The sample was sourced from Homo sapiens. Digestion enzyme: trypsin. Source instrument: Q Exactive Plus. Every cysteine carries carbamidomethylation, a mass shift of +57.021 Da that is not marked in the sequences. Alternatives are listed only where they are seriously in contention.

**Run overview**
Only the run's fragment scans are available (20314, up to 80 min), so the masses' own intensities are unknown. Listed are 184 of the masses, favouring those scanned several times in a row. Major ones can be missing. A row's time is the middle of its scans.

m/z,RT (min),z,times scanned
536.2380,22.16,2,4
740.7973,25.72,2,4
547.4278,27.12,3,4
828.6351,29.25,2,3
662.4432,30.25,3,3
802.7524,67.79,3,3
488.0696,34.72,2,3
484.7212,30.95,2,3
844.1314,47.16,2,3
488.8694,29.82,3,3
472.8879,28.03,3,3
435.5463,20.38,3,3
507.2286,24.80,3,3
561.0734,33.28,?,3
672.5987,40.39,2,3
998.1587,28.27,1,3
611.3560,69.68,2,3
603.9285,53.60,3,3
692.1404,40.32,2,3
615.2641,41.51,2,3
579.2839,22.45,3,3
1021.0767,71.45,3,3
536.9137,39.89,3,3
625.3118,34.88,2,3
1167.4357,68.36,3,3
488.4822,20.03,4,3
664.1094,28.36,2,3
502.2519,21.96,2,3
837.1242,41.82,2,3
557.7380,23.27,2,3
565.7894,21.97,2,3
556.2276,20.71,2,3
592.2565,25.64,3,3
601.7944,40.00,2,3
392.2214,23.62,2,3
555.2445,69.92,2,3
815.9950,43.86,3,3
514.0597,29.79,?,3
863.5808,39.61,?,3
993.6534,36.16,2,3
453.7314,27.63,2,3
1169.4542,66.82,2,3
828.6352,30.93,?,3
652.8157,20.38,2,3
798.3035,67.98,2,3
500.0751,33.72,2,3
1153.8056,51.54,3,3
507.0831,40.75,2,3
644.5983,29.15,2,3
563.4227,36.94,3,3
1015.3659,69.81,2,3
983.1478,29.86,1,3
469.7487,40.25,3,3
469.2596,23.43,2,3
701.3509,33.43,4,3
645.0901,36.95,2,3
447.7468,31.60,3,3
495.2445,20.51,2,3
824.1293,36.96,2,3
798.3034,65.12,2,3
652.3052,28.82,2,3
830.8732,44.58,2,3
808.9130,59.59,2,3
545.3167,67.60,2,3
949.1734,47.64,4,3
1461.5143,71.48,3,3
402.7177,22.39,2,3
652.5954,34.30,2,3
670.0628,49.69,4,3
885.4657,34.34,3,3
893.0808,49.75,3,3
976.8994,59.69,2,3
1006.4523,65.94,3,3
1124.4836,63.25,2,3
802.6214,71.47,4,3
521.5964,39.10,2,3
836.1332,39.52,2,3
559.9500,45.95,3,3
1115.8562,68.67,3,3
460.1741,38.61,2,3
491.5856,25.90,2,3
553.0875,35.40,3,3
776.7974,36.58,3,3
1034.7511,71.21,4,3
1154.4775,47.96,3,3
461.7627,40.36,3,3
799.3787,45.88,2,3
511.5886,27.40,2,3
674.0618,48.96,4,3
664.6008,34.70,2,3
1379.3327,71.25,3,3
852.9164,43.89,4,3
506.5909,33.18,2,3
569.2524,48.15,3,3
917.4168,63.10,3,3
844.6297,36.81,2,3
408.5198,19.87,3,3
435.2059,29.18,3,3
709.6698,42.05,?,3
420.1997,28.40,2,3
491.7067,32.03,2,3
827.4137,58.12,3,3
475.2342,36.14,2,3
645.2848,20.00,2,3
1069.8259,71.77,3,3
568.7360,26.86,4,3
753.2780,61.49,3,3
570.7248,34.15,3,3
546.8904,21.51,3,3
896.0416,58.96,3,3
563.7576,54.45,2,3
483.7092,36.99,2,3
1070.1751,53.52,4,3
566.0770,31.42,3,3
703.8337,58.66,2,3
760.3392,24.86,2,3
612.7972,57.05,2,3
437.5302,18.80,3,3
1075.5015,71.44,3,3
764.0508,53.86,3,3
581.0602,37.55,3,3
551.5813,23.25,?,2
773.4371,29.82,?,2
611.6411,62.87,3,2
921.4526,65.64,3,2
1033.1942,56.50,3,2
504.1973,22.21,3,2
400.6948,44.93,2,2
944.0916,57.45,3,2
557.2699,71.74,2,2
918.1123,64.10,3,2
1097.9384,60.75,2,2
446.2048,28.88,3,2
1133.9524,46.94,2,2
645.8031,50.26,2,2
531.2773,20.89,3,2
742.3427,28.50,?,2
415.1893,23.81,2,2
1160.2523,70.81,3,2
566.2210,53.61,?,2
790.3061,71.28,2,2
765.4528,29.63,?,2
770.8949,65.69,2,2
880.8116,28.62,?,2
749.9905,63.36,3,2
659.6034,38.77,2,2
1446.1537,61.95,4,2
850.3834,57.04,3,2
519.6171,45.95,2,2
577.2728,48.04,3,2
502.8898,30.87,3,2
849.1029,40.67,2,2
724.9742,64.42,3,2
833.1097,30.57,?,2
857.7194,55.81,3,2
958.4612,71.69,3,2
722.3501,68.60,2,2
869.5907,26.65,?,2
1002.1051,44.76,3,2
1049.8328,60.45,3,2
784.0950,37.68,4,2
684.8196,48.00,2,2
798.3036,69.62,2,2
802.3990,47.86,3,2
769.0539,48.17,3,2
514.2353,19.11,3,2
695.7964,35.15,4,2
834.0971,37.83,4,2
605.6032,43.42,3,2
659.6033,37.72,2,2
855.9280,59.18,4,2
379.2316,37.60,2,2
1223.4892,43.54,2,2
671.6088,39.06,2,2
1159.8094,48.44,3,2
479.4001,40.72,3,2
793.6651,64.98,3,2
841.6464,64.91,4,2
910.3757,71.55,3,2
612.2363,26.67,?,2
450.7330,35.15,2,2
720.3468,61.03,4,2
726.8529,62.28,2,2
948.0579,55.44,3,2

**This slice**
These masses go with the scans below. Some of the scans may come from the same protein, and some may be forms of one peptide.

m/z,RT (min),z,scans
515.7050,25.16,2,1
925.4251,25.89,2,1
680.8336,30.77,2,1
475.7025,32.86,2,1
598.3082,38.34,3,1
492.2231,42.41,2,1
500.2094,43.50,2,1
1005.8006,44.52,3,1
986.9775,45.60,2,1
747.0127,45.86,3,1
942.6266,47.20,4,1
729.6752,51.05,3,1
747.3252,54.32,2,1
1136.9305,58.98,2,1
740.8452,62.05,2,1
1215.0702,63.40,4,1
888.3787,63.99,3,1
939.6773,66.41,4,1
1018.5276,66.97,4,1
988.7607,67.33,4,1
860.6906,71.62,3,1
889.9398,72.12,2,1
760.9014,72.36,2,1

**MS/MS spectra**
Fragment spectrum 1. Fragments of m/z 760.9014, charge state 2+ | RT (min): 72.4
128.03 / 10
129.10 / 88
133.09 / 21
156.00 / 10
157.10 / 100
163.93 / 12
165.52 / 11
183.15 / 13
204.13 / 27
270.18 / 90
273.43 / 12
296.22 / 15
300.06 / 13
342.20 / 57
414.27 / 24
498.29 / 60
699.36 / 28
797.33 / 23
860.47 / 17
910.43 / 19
Leading candidate: no confident match

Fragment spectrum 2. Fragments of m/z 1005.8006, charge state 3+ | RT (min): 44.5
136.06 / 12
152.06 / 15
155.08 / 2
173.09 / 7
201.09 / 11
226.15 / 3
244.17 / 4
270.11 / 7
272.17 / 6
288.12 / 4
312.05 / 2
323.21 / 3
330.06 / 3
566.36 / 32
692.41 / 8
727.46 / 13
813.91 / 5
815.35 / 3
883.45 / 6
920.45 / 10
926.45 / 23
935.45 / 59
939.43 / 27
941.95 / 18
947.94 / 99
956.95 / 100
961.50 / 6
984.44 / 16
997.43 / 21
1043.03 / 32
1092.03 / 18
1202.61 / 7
Leading candidate: AESSSGGGTVPSSAGILEQGPSPGDGS[+79.9663]PPKPK
Certainty: probable, 85%
Assigned peaks: internal-GP (155.08) | a2 (173.09) | b2 (201.09) | y2-H2O (226.15) | y2 (244.17) | b3-H2O (270.11) | b3 (288.12) | internal-PPK (323.21) | y5 (566.36) | y7-H3PO4 (692.41) | b10-H2O (815.35) | y19-NH3++ (947.94) | y10-H3PO4 (961.50) | y22-H3PO4++ (1043.03) | y22++ (1092.03) | y13-H3PO4 (1202.61)

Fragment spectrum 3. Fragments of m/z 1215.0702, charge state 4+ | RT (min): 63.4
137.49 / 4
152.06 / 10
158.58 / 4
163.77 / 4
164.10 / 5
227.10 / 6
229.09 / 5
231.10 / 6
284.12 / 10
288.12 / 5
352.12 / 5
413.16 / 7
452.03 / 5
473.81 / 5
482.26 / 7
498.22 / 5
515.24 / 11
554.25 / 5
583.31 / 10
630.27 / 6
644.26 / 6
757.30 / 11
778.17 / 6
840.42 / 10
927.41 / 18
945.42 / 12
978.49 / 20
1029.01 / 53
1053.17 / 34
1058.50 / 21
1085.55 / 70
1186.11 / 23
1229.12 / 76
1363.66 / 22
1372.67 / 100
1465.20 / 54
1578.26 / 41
Leading candidate: not identified

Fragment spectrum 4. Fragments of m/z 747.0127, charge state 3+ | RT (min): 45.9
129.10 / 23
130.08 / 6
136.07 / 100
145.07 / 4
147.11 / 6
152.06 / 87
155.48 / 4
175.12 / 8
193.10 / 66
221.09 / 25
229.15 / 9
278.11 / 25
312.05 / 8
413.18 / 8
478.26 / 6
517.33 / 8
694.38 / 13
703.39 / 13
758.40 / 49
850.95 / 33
Leading candidate: GYGYGQGAGTLS[+79.9663]TDKGESLGIK
Certainty: uncertain, 45%
Close rivals: GYGYGQGAGT[+79.9663]LSTDKGESLGIK [outside chance, 25%]; GYGYGQGAGTLST[+79.9663]DKGESLGIK [outside chance, 20%]
Assigned peaks, assuming the first: y1-H2O (129.10) | y1-NH3 (130.08) | y1 (147.11) | a2 (193.10) | b2 (221.09) | b3 (278.11) | y5 (517.33) | y14-H3PO4++ (694.38) | y7 (703.39) | y16-H3PO4++ (758.40) | y18-H3PO4++ (850.95)

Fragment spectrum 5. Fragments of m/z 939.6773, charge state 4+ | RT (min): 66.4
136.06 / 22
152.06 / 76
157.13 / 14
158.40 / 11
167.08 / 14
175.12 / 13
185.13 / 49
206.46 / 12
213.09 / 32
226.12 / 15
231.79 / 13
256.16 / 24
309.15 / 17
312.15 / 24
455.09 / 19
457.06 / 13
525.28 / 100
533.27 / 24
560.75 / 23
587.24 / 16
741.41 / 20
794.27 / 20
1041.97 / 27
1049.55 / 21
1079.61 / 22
Leading candidate: LAALKDEPQTVPDVPSFGES[+79.9663]PPLS[+79.9663]PIDM[+15.9949]DTQER
Certainty: outside chance, 20%
Close rivals: LAALKDEPQT[+79.9663]VPDVPSFGESPPLS[+79.9663]PIDM[+15.9949]DTQER [outside chance, 20%]; LAALKDEPQT[+79.9663]VPDVPSFGES[+79.9663]PPLSPIDM[+15.9949]DTQER [outside chance, 10%]
Assigned peaks, assuming the first: a2 (157.13) | y1 (175.12) | b2 (185.13) | internal-PD (213.09) | internal-PQ (226.12) | b3 (256.16) | internal-VPD (312.15) | b10-H2O++ (525.28) | y4 (533.27) | y9++ (560.75) | b7 (741.41) | b10-H2O (1049.55)

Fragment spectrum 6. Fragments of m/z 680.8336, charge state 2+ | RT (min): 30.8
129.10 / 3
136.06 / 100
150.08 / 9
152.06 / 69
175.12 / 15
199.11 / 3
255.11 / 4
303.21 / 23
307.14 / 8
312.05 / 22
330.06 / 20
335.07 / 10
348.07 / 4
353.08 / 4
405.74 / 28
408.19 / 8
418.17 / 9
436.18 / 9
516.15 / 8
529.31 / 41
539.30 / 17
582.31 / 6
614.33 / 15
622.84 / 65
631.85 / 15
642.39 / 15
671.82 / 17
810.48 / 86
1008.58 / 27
Leading candidate: QGS[+79.9663]PTPALPEKR
Certainty: secure, 98%
Assigned peaks: y1 (175.12) | internal-PT (199.11) | b3-H3PO4 (255.11) | y2 (303.21) | b3-H2O (335.07) | b3 (353.08) | y7++ (405.74) | y4 (529.31) | y10-H3PO4++ (539.30) | precursor-H3PO4++ (631.85) | y5 (642.39) | y7 (810.48) | y9 (1008.58)

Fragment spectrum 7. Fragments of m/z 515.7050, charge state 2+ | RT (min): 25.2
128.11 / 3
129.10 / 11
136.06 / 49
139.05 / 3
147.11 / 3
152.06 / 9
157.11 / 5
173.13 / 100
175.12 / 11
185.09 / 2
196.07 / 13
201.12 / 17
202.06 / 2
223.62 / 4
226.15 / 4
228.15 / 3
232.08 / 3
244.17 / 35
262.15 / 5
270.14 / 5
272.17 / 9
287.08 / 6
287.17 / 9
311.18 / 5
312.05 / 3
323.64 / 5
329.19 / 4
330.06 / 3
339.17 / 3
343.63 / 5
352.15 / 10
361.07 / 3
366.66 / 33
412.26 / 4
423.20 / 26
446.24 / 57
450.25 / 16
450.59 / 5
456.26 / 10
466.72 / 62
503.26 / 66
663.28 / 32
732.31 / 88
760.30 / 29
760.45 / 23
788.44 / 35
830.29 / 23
Leading candidate: SIS[+79.9663]CGPSSR
Certainty: secure, 99%
Assigned peaks: y1-H2O (157.11) | a2 (173.13) | y1 (175.12) | internal-PS (185.09) | b2 (201.12) | y4++ (223.62) | y2 (262.15) | b3-H3PO4 (270.14) | y7-H3PO4++ (366.66) | y8-H3PO4++ (423.20) | y4 (446.24) | precursor-H3PO4++ (466.72) | y5 (503.26) | y6 (663.28) | y7-H3PO4 (732.31) | y7 (830.29)

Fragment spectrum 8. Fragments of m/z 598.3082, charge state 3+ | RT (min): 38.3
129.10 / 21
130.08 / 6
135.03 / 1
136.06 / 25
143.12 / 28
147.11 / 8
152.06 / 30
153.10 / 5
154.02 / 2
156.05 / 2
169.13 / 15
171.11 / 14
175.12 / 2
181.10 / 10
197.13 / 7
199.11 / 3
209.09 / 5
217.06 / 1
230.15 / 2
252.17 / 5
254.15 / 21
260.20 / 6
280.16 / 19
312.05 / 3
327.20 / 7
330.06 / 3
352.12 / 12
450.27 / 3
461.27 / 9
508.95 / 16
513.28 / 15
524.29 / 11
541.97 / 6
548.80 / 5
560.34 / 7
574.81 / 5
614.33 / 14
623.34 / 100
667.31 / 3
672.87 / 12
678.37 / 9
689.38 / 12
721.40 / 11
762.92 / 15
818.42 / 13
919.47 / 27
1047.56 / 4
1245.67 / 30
Leading candidate: AVT[+79.9663]PVPTKTEEVSNLK
Certainty: secure, 99%
Assigned peaks: y1-H2O (129.10) | y1-NH3 (130.08) | a2 (143.12) | y1 (147.11) | b2-H2O (153.10) | internal-PV-CO (169.13) | b2 (171.11) | internal-PT-H2O (181.10) | internal-PV (197.13) | internal-PT (199.11) | internal-TK (230.15) | b3-H3PO4 (254.15) | y2 (260.20) | internal-PTK (327.20) | b3 (352.12) | b5-H3PO4 (450.27) | y4 (461.27) | y9++ (524.29) | y5 (560.34) | y10++ (574.81) | y11-H2O++ (614.33) | y11++ (623.34) | y12++ (672.87) | y6 (689.38) | y13++ (721.40) | y14-H3PO4++ (762.92) | y7 (818.42) | y8 (919.47) | y9 (1047.56) | y11 (1245.67)

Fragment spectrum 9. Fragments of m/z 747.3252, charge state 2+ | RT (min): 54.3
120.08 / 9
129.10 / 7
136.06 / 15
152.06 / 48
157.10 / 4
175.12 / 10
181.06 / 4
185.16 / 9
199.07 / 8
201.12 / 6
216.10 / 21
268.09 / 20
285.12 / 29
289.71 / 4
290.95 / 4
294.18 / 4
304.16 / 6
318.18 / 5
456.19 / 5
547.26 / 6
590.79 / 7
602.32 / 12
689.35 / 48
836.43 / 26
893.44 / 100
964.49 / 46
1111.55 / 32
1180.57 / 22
Leading candidate: SQS[+79.9663]FAGFSGLQER
Certainty: secure, 99%
Assigned peaks: imm F (120.08) | y1 (175.12) | b2-NH3 (199.07) | b2 (216.10) | b3-H3PO4 (285.12) | y2 (304.16) | y11-H3PO4++ (590.79) | y5 (602.32) | y6 (689.35) | y7 (836.43) | y8 (893.44) | y9 (964.49) | y10 (1111.55) | y11-H3PO4 (1180.57)

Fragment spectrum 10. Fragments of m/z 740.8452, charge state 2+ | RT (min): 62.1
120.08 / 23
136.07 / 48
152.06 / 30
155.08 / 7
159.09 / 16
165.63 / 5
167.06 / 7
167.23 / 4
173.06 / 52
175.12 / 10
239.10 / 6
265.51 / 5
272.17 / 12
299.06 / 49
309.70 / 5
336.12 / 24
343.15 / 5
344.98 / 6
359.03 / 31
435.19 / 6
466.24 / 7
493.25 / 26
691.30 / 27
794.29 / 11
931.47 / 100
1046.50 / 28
Leading candidate: [+43.0058]-EYVDPNNIFGNR
Certainty: probable, 90%
Assigned peaks: imm F (120.08) | imm Y (136.07) | b1 (173.06) | y1 (175.12) | b2 (336.12) | b3 (435.19) | y8++ (466.24) | y4 (493.25) | y8 (931.47) | y9 (1046.50)

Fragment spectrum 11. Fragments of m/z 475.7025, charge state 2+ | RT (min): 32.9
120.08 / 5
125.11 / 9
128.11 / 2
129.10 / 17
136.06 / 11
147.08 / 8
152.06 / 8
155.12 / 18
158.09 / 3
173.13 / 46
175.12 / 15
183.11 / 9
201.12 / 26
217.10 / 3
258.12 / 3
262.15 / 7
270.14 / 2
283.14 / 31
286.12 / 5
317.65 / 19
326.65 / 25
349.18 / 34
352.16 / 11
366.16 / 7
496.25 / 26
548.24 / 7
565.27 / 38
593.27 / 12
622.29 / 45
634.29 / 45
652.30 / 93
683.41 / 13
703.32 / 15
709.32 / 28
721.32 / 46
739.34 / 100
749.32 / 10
Leading candidate: LSSS[+79.9663]FSSR
Certainty: secure, 98%
Assigned peaks: imm F (120.08) | y1-NH3 (158.09) | a2 (173.13) | y1 (175.12) | b2-H2O (183.11) | b2 (201.12) | y2 (262.15) | b3-H2O (270.14) | y5-H3PO4++ (283.14) | y6-H3PO4++ (326.65) | y3 (349.18) | y4 (496.25) | y5-H3PO4 (565.27) | y6-H3PO4 (652.30) | y7-H3PO4 (739.34)

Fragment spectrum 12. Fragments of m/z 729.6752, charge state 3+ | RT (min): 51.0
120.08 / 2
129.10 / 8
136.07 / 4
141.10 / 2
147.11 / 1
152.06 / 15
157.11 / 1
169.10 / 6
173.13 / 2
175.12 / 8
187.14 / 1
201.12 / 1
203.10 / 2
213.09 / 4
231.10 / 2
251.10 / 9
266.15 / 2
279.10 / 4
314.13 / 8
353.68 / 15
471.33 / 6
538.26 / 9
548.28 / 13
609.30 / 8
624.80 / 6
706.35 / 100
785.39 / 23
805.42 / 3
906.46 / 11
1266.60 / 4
Leading candidate: DYIRPAS[+79.9663]PATETVPAFSER
Certainty: probable, 95%
Assigned peaks: imm F (120.08) | internal-PA-CO (141.10) | y1-H2O (157.11) | internal-PA (169.10) | internal-TV-CO (173.13) | y1 (175.12) | internal-TV (201.12) | internal-TE-CO (203.10) | internal-TE-H2O (213.09) | internal-TE (231.10) | a2 (251.10) | b2 (279.10) | y6++ (353.68) | y4 (538.26) | b4 (548.28) | y5 (609.30) | y6 (706.35) | b7-H3PO4 (785.39) | y7 (805.42) | y8 (906.46)

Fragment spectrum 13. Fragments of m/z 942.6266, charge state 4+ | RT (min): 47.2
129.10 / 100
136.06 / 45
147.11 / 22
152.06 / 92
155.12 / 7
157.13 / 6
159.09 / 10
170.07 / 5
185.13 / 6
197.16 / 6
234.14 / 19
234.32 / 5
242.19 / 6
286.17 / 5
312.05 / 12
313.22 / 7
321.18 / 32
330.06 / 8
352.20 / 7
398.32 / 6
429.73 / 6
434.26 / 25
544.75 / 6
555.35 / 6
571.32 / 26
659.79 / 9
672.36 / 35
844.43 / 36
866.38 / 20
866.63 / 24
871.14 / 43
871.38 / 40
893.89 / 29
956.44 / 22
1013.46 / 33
Leading candidate: KIALES[+79.9663]EGRPEEQMESDNCS[+79.9663]GGDDDWTHLSSK
Certainty: uncertain, 50%
Close rivals: KIALESEGRPEEQMES[+79.9663]DNCS[+79.9663]GGDDDWTHLSSK [outside chance, 35%]
Assigned peaks, assuming the first: y1-H2O (129.10) | y1 (147.11) | imm W (159.09) | y2 (234.14) | b2 (242.19) | y5++ (286.17) | b3 (313.22) | y3 (321.18) | internal-THL (352.20) | y7++ (429.73) | y4 (434.26) | y9++ (544.75) | b5 (555.35) | y5 (571.32) | y6 (672.36) | y8-NH3 (956.44) | b18-H3PO4++ (1013.46)

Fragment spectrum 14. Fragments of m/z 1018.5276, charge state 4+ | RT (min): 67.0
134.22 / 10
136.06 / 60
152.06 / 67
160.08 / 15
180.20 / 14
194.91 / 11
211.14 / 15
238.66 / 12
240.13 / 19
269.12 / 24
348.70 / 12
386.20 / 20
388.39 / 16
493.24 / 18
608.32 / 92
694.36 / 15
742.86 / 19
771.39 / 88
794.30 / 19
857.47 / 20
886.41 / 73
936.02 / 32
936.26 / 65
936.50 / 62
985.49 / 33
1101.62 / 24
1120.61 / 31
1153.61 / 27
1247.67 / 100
Leading candidate: MT[+79.9663]PGNLGIVFGPTLLRPRPTEATVSLSSLVDYPHQAR
Certainty: outside chance, 20%
Close rivals: MTPGNLGIVFGPTLLRPRPTEATVSLS[+79.9663]SLVDYPHQAR [outside chance, 10%]; MTPGNLGIVFGPTLLRPRPTEATVS[+79.9663]LSSLVDYPHQAR [outside chance, 10%]; MTPGNLGIVFGPTLLRPRPTEATVSLSS[+79.9663]LVDYPHQAR [outside chance, 5%]
Assigned peaks, assuming the first: internal-PGN (269.12) | y6++ (386.20) | y8++ (493.24) | y5 (608.32) | y6 (771.39) | y7 (886.41) | y25+++ (936.50) | y8 (985.49) | y21-H2O++ (1153.61)

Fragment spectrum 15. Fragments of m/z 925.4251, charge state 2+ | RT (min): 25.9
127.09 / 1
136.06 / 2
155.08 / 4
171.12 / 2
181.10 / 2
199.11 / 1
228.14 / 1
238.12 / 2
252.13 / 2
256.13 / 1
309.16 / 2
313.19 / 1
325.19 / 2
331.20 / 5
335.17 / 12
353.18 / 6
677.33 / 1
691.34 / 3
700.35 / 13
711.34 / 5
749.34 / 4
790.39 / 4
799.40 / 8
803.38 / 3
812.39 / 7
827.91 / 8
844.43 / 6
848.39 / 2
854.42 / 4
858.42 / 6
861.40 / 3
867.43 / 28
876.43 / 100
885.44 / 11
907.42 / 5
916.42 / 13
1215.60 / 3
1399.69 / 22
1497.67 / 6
Leading candidate: PGPTPSGTNVGSSGRS[+79.9663]PSK
Certainty: favoured, 65%
Close rivals: PGPTPSGTNVGSS[+79.9663]GRSPSK [outside chance, 10%]; PGPTPSGTNVGS[+79.9663]SGRSPSK [outside chance, 10%]
Assigned peaks, assuming the first: a2 (127.09) | b2 (155.08) | b3 (252.13) | a4 (325.19) | y3 (331.20) | b4-H2O (335.17) | b4 (353.18) | b8-H2O (677.33) | y15-H3PO4++ (700.35) | b16-H3PO4++ (711.34) | y15++ (749.34) | y17-H3PO4++ (799.40) | b18-H3PO4++ (803.38) | y18-H3PO4++ (827.91) | y9-H3PO4 (844.43) | y17++ (848.39) | precursor-H3PO4++ (876.43) | precursor-H2O++ (916.42) | y13-H3PO4 (1215.60) | y15-H3PO4 (1399.69) | y15 (1497.67)

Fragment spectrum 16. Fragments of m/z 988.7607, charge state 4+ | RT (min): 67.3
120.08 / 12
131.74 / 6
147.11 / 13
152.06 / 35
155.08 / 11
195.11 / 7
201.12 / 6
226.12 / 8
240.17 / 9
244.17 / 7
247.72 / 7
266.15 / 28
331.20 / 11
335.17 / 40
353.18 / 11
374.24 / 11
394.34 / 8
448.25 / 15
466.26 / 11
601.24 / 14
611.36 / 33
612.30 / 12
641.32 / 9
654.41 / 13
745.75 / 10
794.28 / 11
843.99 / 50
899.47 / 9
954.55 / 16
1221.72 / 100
Leading candidate: S[+79.9663]PASSSLPAFLPTTHSPPGPQQPPASLPGLTAQPLLSPK
Certainty: outside chance, 25%
Close rivals: SPASSSLPAFLPTTHS[+79.9663]PPGPQQPPASLPGLTAQPLLSPK [outside chance, 10%]; SPASSS[+79.9663]LPAFLPTTHSPPGPQQPPASLPGLTAQPLLSPK [outside chance, 5%]; SPASS[+79.9663]SLPAFLPTTHSPPGPQQPPASLPGLTAQPLLSPK [outside chance, 5%]
Assigned peaks, assuming the first: imm F (120.08) | y1 (147.11) | internal-PG (155.08) | internal-PP (195.11) | internal-PQ (226.12) | y2 (244.17) | internal-PPA (266.15) | y3 (331.20) | internal-PPAS (353.18) | y12++ (611.36) | b7-H3PO4 (612.30) | y6 (654.41) | y17++ (843.99) | y9 (954.55) | y12 (1221.72)

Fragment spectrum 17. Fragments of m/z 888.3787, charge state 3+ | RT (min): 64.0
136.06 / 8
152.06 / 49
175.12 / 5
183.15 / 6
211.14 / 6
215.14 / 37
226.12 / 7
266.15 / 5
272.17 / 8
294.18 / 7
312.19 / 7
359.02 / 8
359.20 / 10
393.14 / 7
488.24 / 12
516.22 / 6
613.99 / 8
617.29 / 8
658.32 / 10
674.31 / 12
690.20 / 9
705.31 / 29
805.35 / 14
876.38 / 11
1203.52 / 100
Leading candidate: EES[+79.9663]TYLPLTSMQPTEAMGEEPSR
Certainty: uncertain, 55%
Close rivals: EEST[+79.9663]YLPLTSMQPTEAMGEEPSR [outside chance, 25%]
Assigned peaks, assuming the first: y1 (175.12) | internal-LP-CO (183.15) | internal-LP (211.14) | internal-LT (215.14) | internal-QP (226.12) | internal-PLT-H2O (294.18) | internal-PLT (312.19) | y3 (359.20) | y4 (488.24) | y5 (617.29) | internal-PLTSMQ (658.32) | y6 (674.31) | b5 (690.20) | b6-H3PO4 (705.31) | y7 (805.35) | y8 (876.38) | y11 (1203.52)

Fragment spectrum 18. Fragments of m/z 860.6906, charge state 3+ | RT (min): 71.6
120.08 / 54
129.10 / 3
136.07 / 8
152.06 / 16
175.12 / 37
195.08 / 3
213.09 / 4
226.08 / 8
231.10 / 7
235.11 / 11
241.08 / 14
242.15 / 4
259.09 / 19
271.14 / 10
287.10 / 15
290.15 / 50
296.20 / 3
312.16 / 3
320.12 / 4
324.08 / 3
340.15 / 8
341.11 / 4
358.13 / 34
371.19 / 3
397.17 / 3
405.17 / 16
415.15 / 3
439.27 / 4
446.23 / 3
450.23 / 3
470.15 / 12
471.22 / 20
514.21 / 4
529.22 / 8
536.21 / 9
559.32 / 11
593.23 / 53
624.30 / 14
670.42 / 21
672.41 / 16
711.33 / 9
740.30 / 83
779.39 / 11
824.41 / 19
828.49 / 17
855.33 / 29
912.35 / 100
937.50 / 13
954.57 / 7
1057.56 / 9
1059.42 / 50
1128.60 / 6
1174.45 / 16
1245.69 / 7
Leading candidate: EEVGNIS[+79.9663]ILQENDFGDFGMDDR
Certainty: secure, 99%
Assigned peaks: imm F (120.08) | y1 (175.12) | a2 (231.10) | b2-H2O (241.08) | internal-LQ (242.15) | b2 (259.09) | internal-VGN (271.14) | y2 (290.15) | internal-DFG (320.12) | b3-H2O (340.15) | internal-LQE (371.19) | b4-H2O (397.17) | y3 (405.17) | b5 (529.22) | y4 (536.21) | y5 (593.23) | b6-H2O (624.30) | b7-H3PO4 (711.33) | y6 (740.30) | b8-H3PO4 (824.41) | y7 (855.33) | y8 (912.35) | b9-H3PO4 (937.50) | y9 (1059.42) | y10 (1174.45)

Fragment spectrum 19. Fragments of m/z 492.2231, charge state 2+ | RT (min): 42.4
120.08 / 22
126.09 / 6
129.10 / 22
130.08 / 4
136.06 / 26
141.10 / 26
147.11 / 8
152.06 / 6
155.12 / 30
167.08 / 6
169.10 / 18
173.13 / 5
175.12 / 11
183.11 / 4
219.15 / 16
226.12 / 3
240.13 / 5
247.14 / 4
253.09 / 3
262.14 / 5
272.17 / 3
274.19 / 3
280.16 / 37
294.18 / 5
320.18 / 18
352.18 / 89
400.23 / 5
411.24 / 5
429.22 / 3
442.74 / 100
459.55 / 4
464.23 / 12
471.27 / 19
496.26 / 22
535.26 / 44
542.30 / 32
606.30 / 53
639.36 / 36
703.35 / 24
Leading candidate: S[+79.9663]LPAAAM[+15.9949]AR
Certainty: secure, 99%
Assigned peaks: y1 (175.12) | b2-H3PO4 (183.11) | internal-PAA (240.13) | a2 (253.09) | b3-H3PO4 (280.16) | y7-CH4SO++ (320.18) | y7++ (352.18) | y4-CH4SO (400.23) | y4 (464.23) | y5-CH4SO (471.27) | y5 (535.26) | y6-CH4SO (542.30) | y6 (606.30) | y7-CH4SO (639.36) | y7 (703.35)

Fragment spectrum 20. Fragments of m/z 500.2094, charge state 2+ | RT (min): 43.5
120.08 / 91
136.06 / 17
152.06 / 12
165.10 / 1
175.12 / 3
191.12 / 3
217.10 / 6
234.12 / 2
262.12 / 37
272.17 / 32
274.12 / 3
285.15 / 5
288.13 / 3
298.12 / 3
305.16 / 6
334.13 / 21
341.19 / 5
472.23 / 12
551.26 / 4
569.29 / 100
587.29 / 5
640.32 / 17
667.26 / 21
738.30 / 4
Leading candidate: GGFAPMS[+79.9663]PR
Certainty: secure, 99%
Assigned peaks: imm F (120.08) | y1 (175.12) | a3 (234.12) | b3 (262.12) | y2 (272.17) | y5-H3PO4++ (285.15) | y5++ (334.13) | y3-H3PO4 (341.19) | y4-H3PO4 (472.23) | y5-H3PO4 (569.29) | y6-H3PO4 (640.32) | y5 (667.26) | y6 (738.30)

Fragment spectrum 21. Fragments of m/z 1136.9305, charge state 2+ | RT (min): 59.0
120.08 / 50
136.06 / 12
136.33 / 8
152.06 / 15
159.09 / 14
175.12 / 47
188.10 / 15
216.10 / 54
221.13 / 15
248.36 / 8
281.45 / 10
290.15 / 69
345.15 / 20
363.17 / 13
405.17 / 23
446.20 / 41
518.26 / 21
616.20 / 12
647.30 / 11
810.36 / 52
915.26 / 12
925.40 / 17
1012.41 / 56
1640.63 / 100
Leading candidate: NTFTAWS[+79.9663]DEESDYEIDDR
Certainty: secure, 98%
Assigned peaks: imm F (120.08) | imm W (159.09) | y1 (175.12) | a2 (188.10) | b2 (216.10) | y2 (290.15) | b3-H2O (345.15) | b3 (363.17) | y3 (405.17) | b4-H2O (446.20) | y4 (518.26) | y5 (647.30) | y6 (810.36) | y8 (1012.41) | y13-H3PO4 (1640.63)

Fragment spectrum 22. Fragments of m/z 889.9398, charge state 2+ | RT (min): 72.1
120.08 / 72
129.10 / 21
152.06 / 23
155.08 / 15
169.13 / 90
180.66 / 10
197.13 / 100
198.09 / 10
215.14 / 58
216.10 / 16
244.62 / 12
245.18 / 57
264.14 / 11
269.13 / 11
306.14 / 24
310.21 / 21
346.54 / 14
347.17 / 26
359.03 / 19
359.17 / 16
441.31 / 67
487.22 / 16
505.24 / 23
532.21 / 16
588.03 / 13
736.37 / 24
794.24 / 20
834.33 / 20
Leading candidate: FAQSAPGS[+79.9663]PLSSQPVLI
Certainty: uncertain, 60%
Close rivals: FAQSAPGSPLSS[+79.9663]QPVLI [outside chance, 15%]; FAQSAPGSPLS[+79.9663]SQPVLI [outside chance, 15%]
Assigned peaks, assuming the first: imm F (120.08) | y2 (245.18) | internal-PVL (310.21) | b3 (347.17) | y4 (441.31) | b5-H2O (487.22) | b5 (505.24)

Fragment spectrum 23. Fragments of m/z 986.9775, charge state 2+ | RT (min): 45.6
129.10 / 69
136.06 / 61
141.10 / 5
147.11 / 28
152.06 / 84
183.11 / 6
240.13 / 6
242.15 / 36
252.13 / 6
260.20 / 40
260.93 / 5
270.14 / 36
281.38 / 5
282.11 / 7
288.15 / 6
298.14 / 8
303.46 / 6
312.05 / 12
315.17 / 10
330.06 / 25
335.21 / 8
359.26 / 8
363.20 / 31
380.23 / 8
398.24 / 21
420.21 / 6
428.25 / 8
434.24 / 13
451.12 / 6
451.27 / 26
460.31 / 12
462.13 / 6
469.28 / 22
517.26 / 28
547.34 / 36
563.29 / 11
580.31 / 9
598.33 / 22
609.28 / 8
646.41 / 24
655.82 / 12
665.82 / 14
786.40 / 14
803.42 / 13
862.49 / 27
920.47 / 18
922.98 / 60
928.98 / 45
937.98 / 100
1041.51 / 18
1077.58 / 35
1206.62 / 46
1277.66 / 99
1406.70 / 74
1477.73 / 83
Leading candidate: S[+79.9663]SLKAEAENTSEVSTVLK
Certainty: uncertain, 55%
Close rivals: SS[+79.9663]LKAEAENTSEVSTVLK [uncertain, 45%]
Assigned peaks, assuming the first: y1-H2O (129.10) | y1 (147.11) | y2 (260.20) | b3-H3PO4 (270.14) | internal-VST (288.15) | y3 (359.26) | b4-H3PO4 (398.24) | y4 (460.31) | b5-H3PO4 (469.28) | y5 (547.34) | b6-H3PO4 (598.33) | y6 (646.41) | y15++ (803.42) | y8 (862.49) | precursor-H3PO4++ (937.98) | y10 (1077.58) | y11 (1206.62) | y12 (1277.66) | y13 (1406.70) | y14 (1477.73)

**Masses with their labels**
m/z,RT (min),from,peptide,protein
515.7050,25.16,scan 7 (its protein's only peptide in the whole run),SIS[+79.9663]CGPSSR,PDE4DIP (or a close relative) (rests on one peptide)
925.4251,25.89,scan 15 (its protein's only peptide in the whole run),PGPTPSGTNVGSSGRS[+79.9663]PSK (site uncertain),SEC61B (rests on one peptide)
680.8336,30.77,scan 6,QGS[+79.9663]PTPALPEKR,TNS1
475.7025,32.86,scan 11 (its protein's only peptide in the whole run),LSSS[+79.9663]FSSR,BAZ1A (rests on one peptide)
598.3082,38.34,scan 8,AVT[+79.9663]PVPTKTEEVSNLK,LARP1
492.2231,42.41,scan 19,S[+79.9663]LPAAAM[+15.9949]AR,SF1 (or a close relative)
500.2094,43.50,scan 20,GGFAPMS[+79.9663]PR,SUPT5H
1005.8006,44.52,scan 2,AESSSGGGTVPSSAGILEQGPSPGDGS[+79.9663]PPKPK,ARHGAP17
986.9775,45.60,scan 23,S[+79.9663]SLKAEAENTSEVSTVLK (site uncertain),PKN1
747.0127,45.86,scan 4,GYGYGQGAGTLS[+79.9663]TDKGESLGIK (site uncertain),CSRP1
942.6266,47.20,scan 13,KIALES[+79.9663]EGRPEEQMESDNCS[+79.9663]GGDDDWTHLSSK (site uncertain),SQSTM1
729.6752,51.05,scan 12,DYIRPAS[+79.9663]PATETVPAFSER,SND1
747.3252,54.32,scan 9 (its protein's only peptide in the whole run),SQS[+79.9663]FAGFSGLQER,RIPOR2 (rests on one peptide)
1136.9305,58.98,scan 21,NTFTAWS[+79.9663]DEESDYEIDDR,LARP1
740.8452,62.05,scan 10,[+43.0058]-EYVDPNNIFGNR,AGPS
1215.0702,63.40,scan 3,unlabelled,-
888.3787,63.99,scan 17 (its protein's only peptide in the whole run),EES[+79.9663]TYLPLTSMQPTEAMGEEPSR (uncertain),"ICAM3, if the peptide is right (rests on one peptide)"
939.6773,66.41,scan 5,LAALKDEPQTVPDVPSFGES[+79.9663]PPLS[+79.9663]PIDM[+15.9949]DTQER (only a guess),"JUND, if the peptide is right"
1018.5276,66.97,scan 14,MT[+79.9663]PGNLGIVFGPTLLRPRPTEATVSLSSLVDYPHQAR (only a guess),"ARHGAP45, if the peptide is right"
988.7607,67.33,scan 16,S[+79.9663]PASSSLPAFLPTTHSPPGPQQPPASLPGLTAQPLLSPK (only a guess),"TNS1, if the peptide is right"
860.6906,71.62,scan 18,EEVGNIS[+79.9663]ILQENDFGDFGMDDR,RAD21
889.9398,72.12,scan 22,FAQSAPGS[+79.9663]PLSSQPVLI (site uncertain),FOXK2
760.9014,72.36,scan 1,unlabelled,-

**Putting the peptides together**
- Scans 8 and 21: 2 peptides of La-related protein 1 (LARP1, Q6PKG0). These scans cover residues 524-539 and 621-638 of its 1096 residues.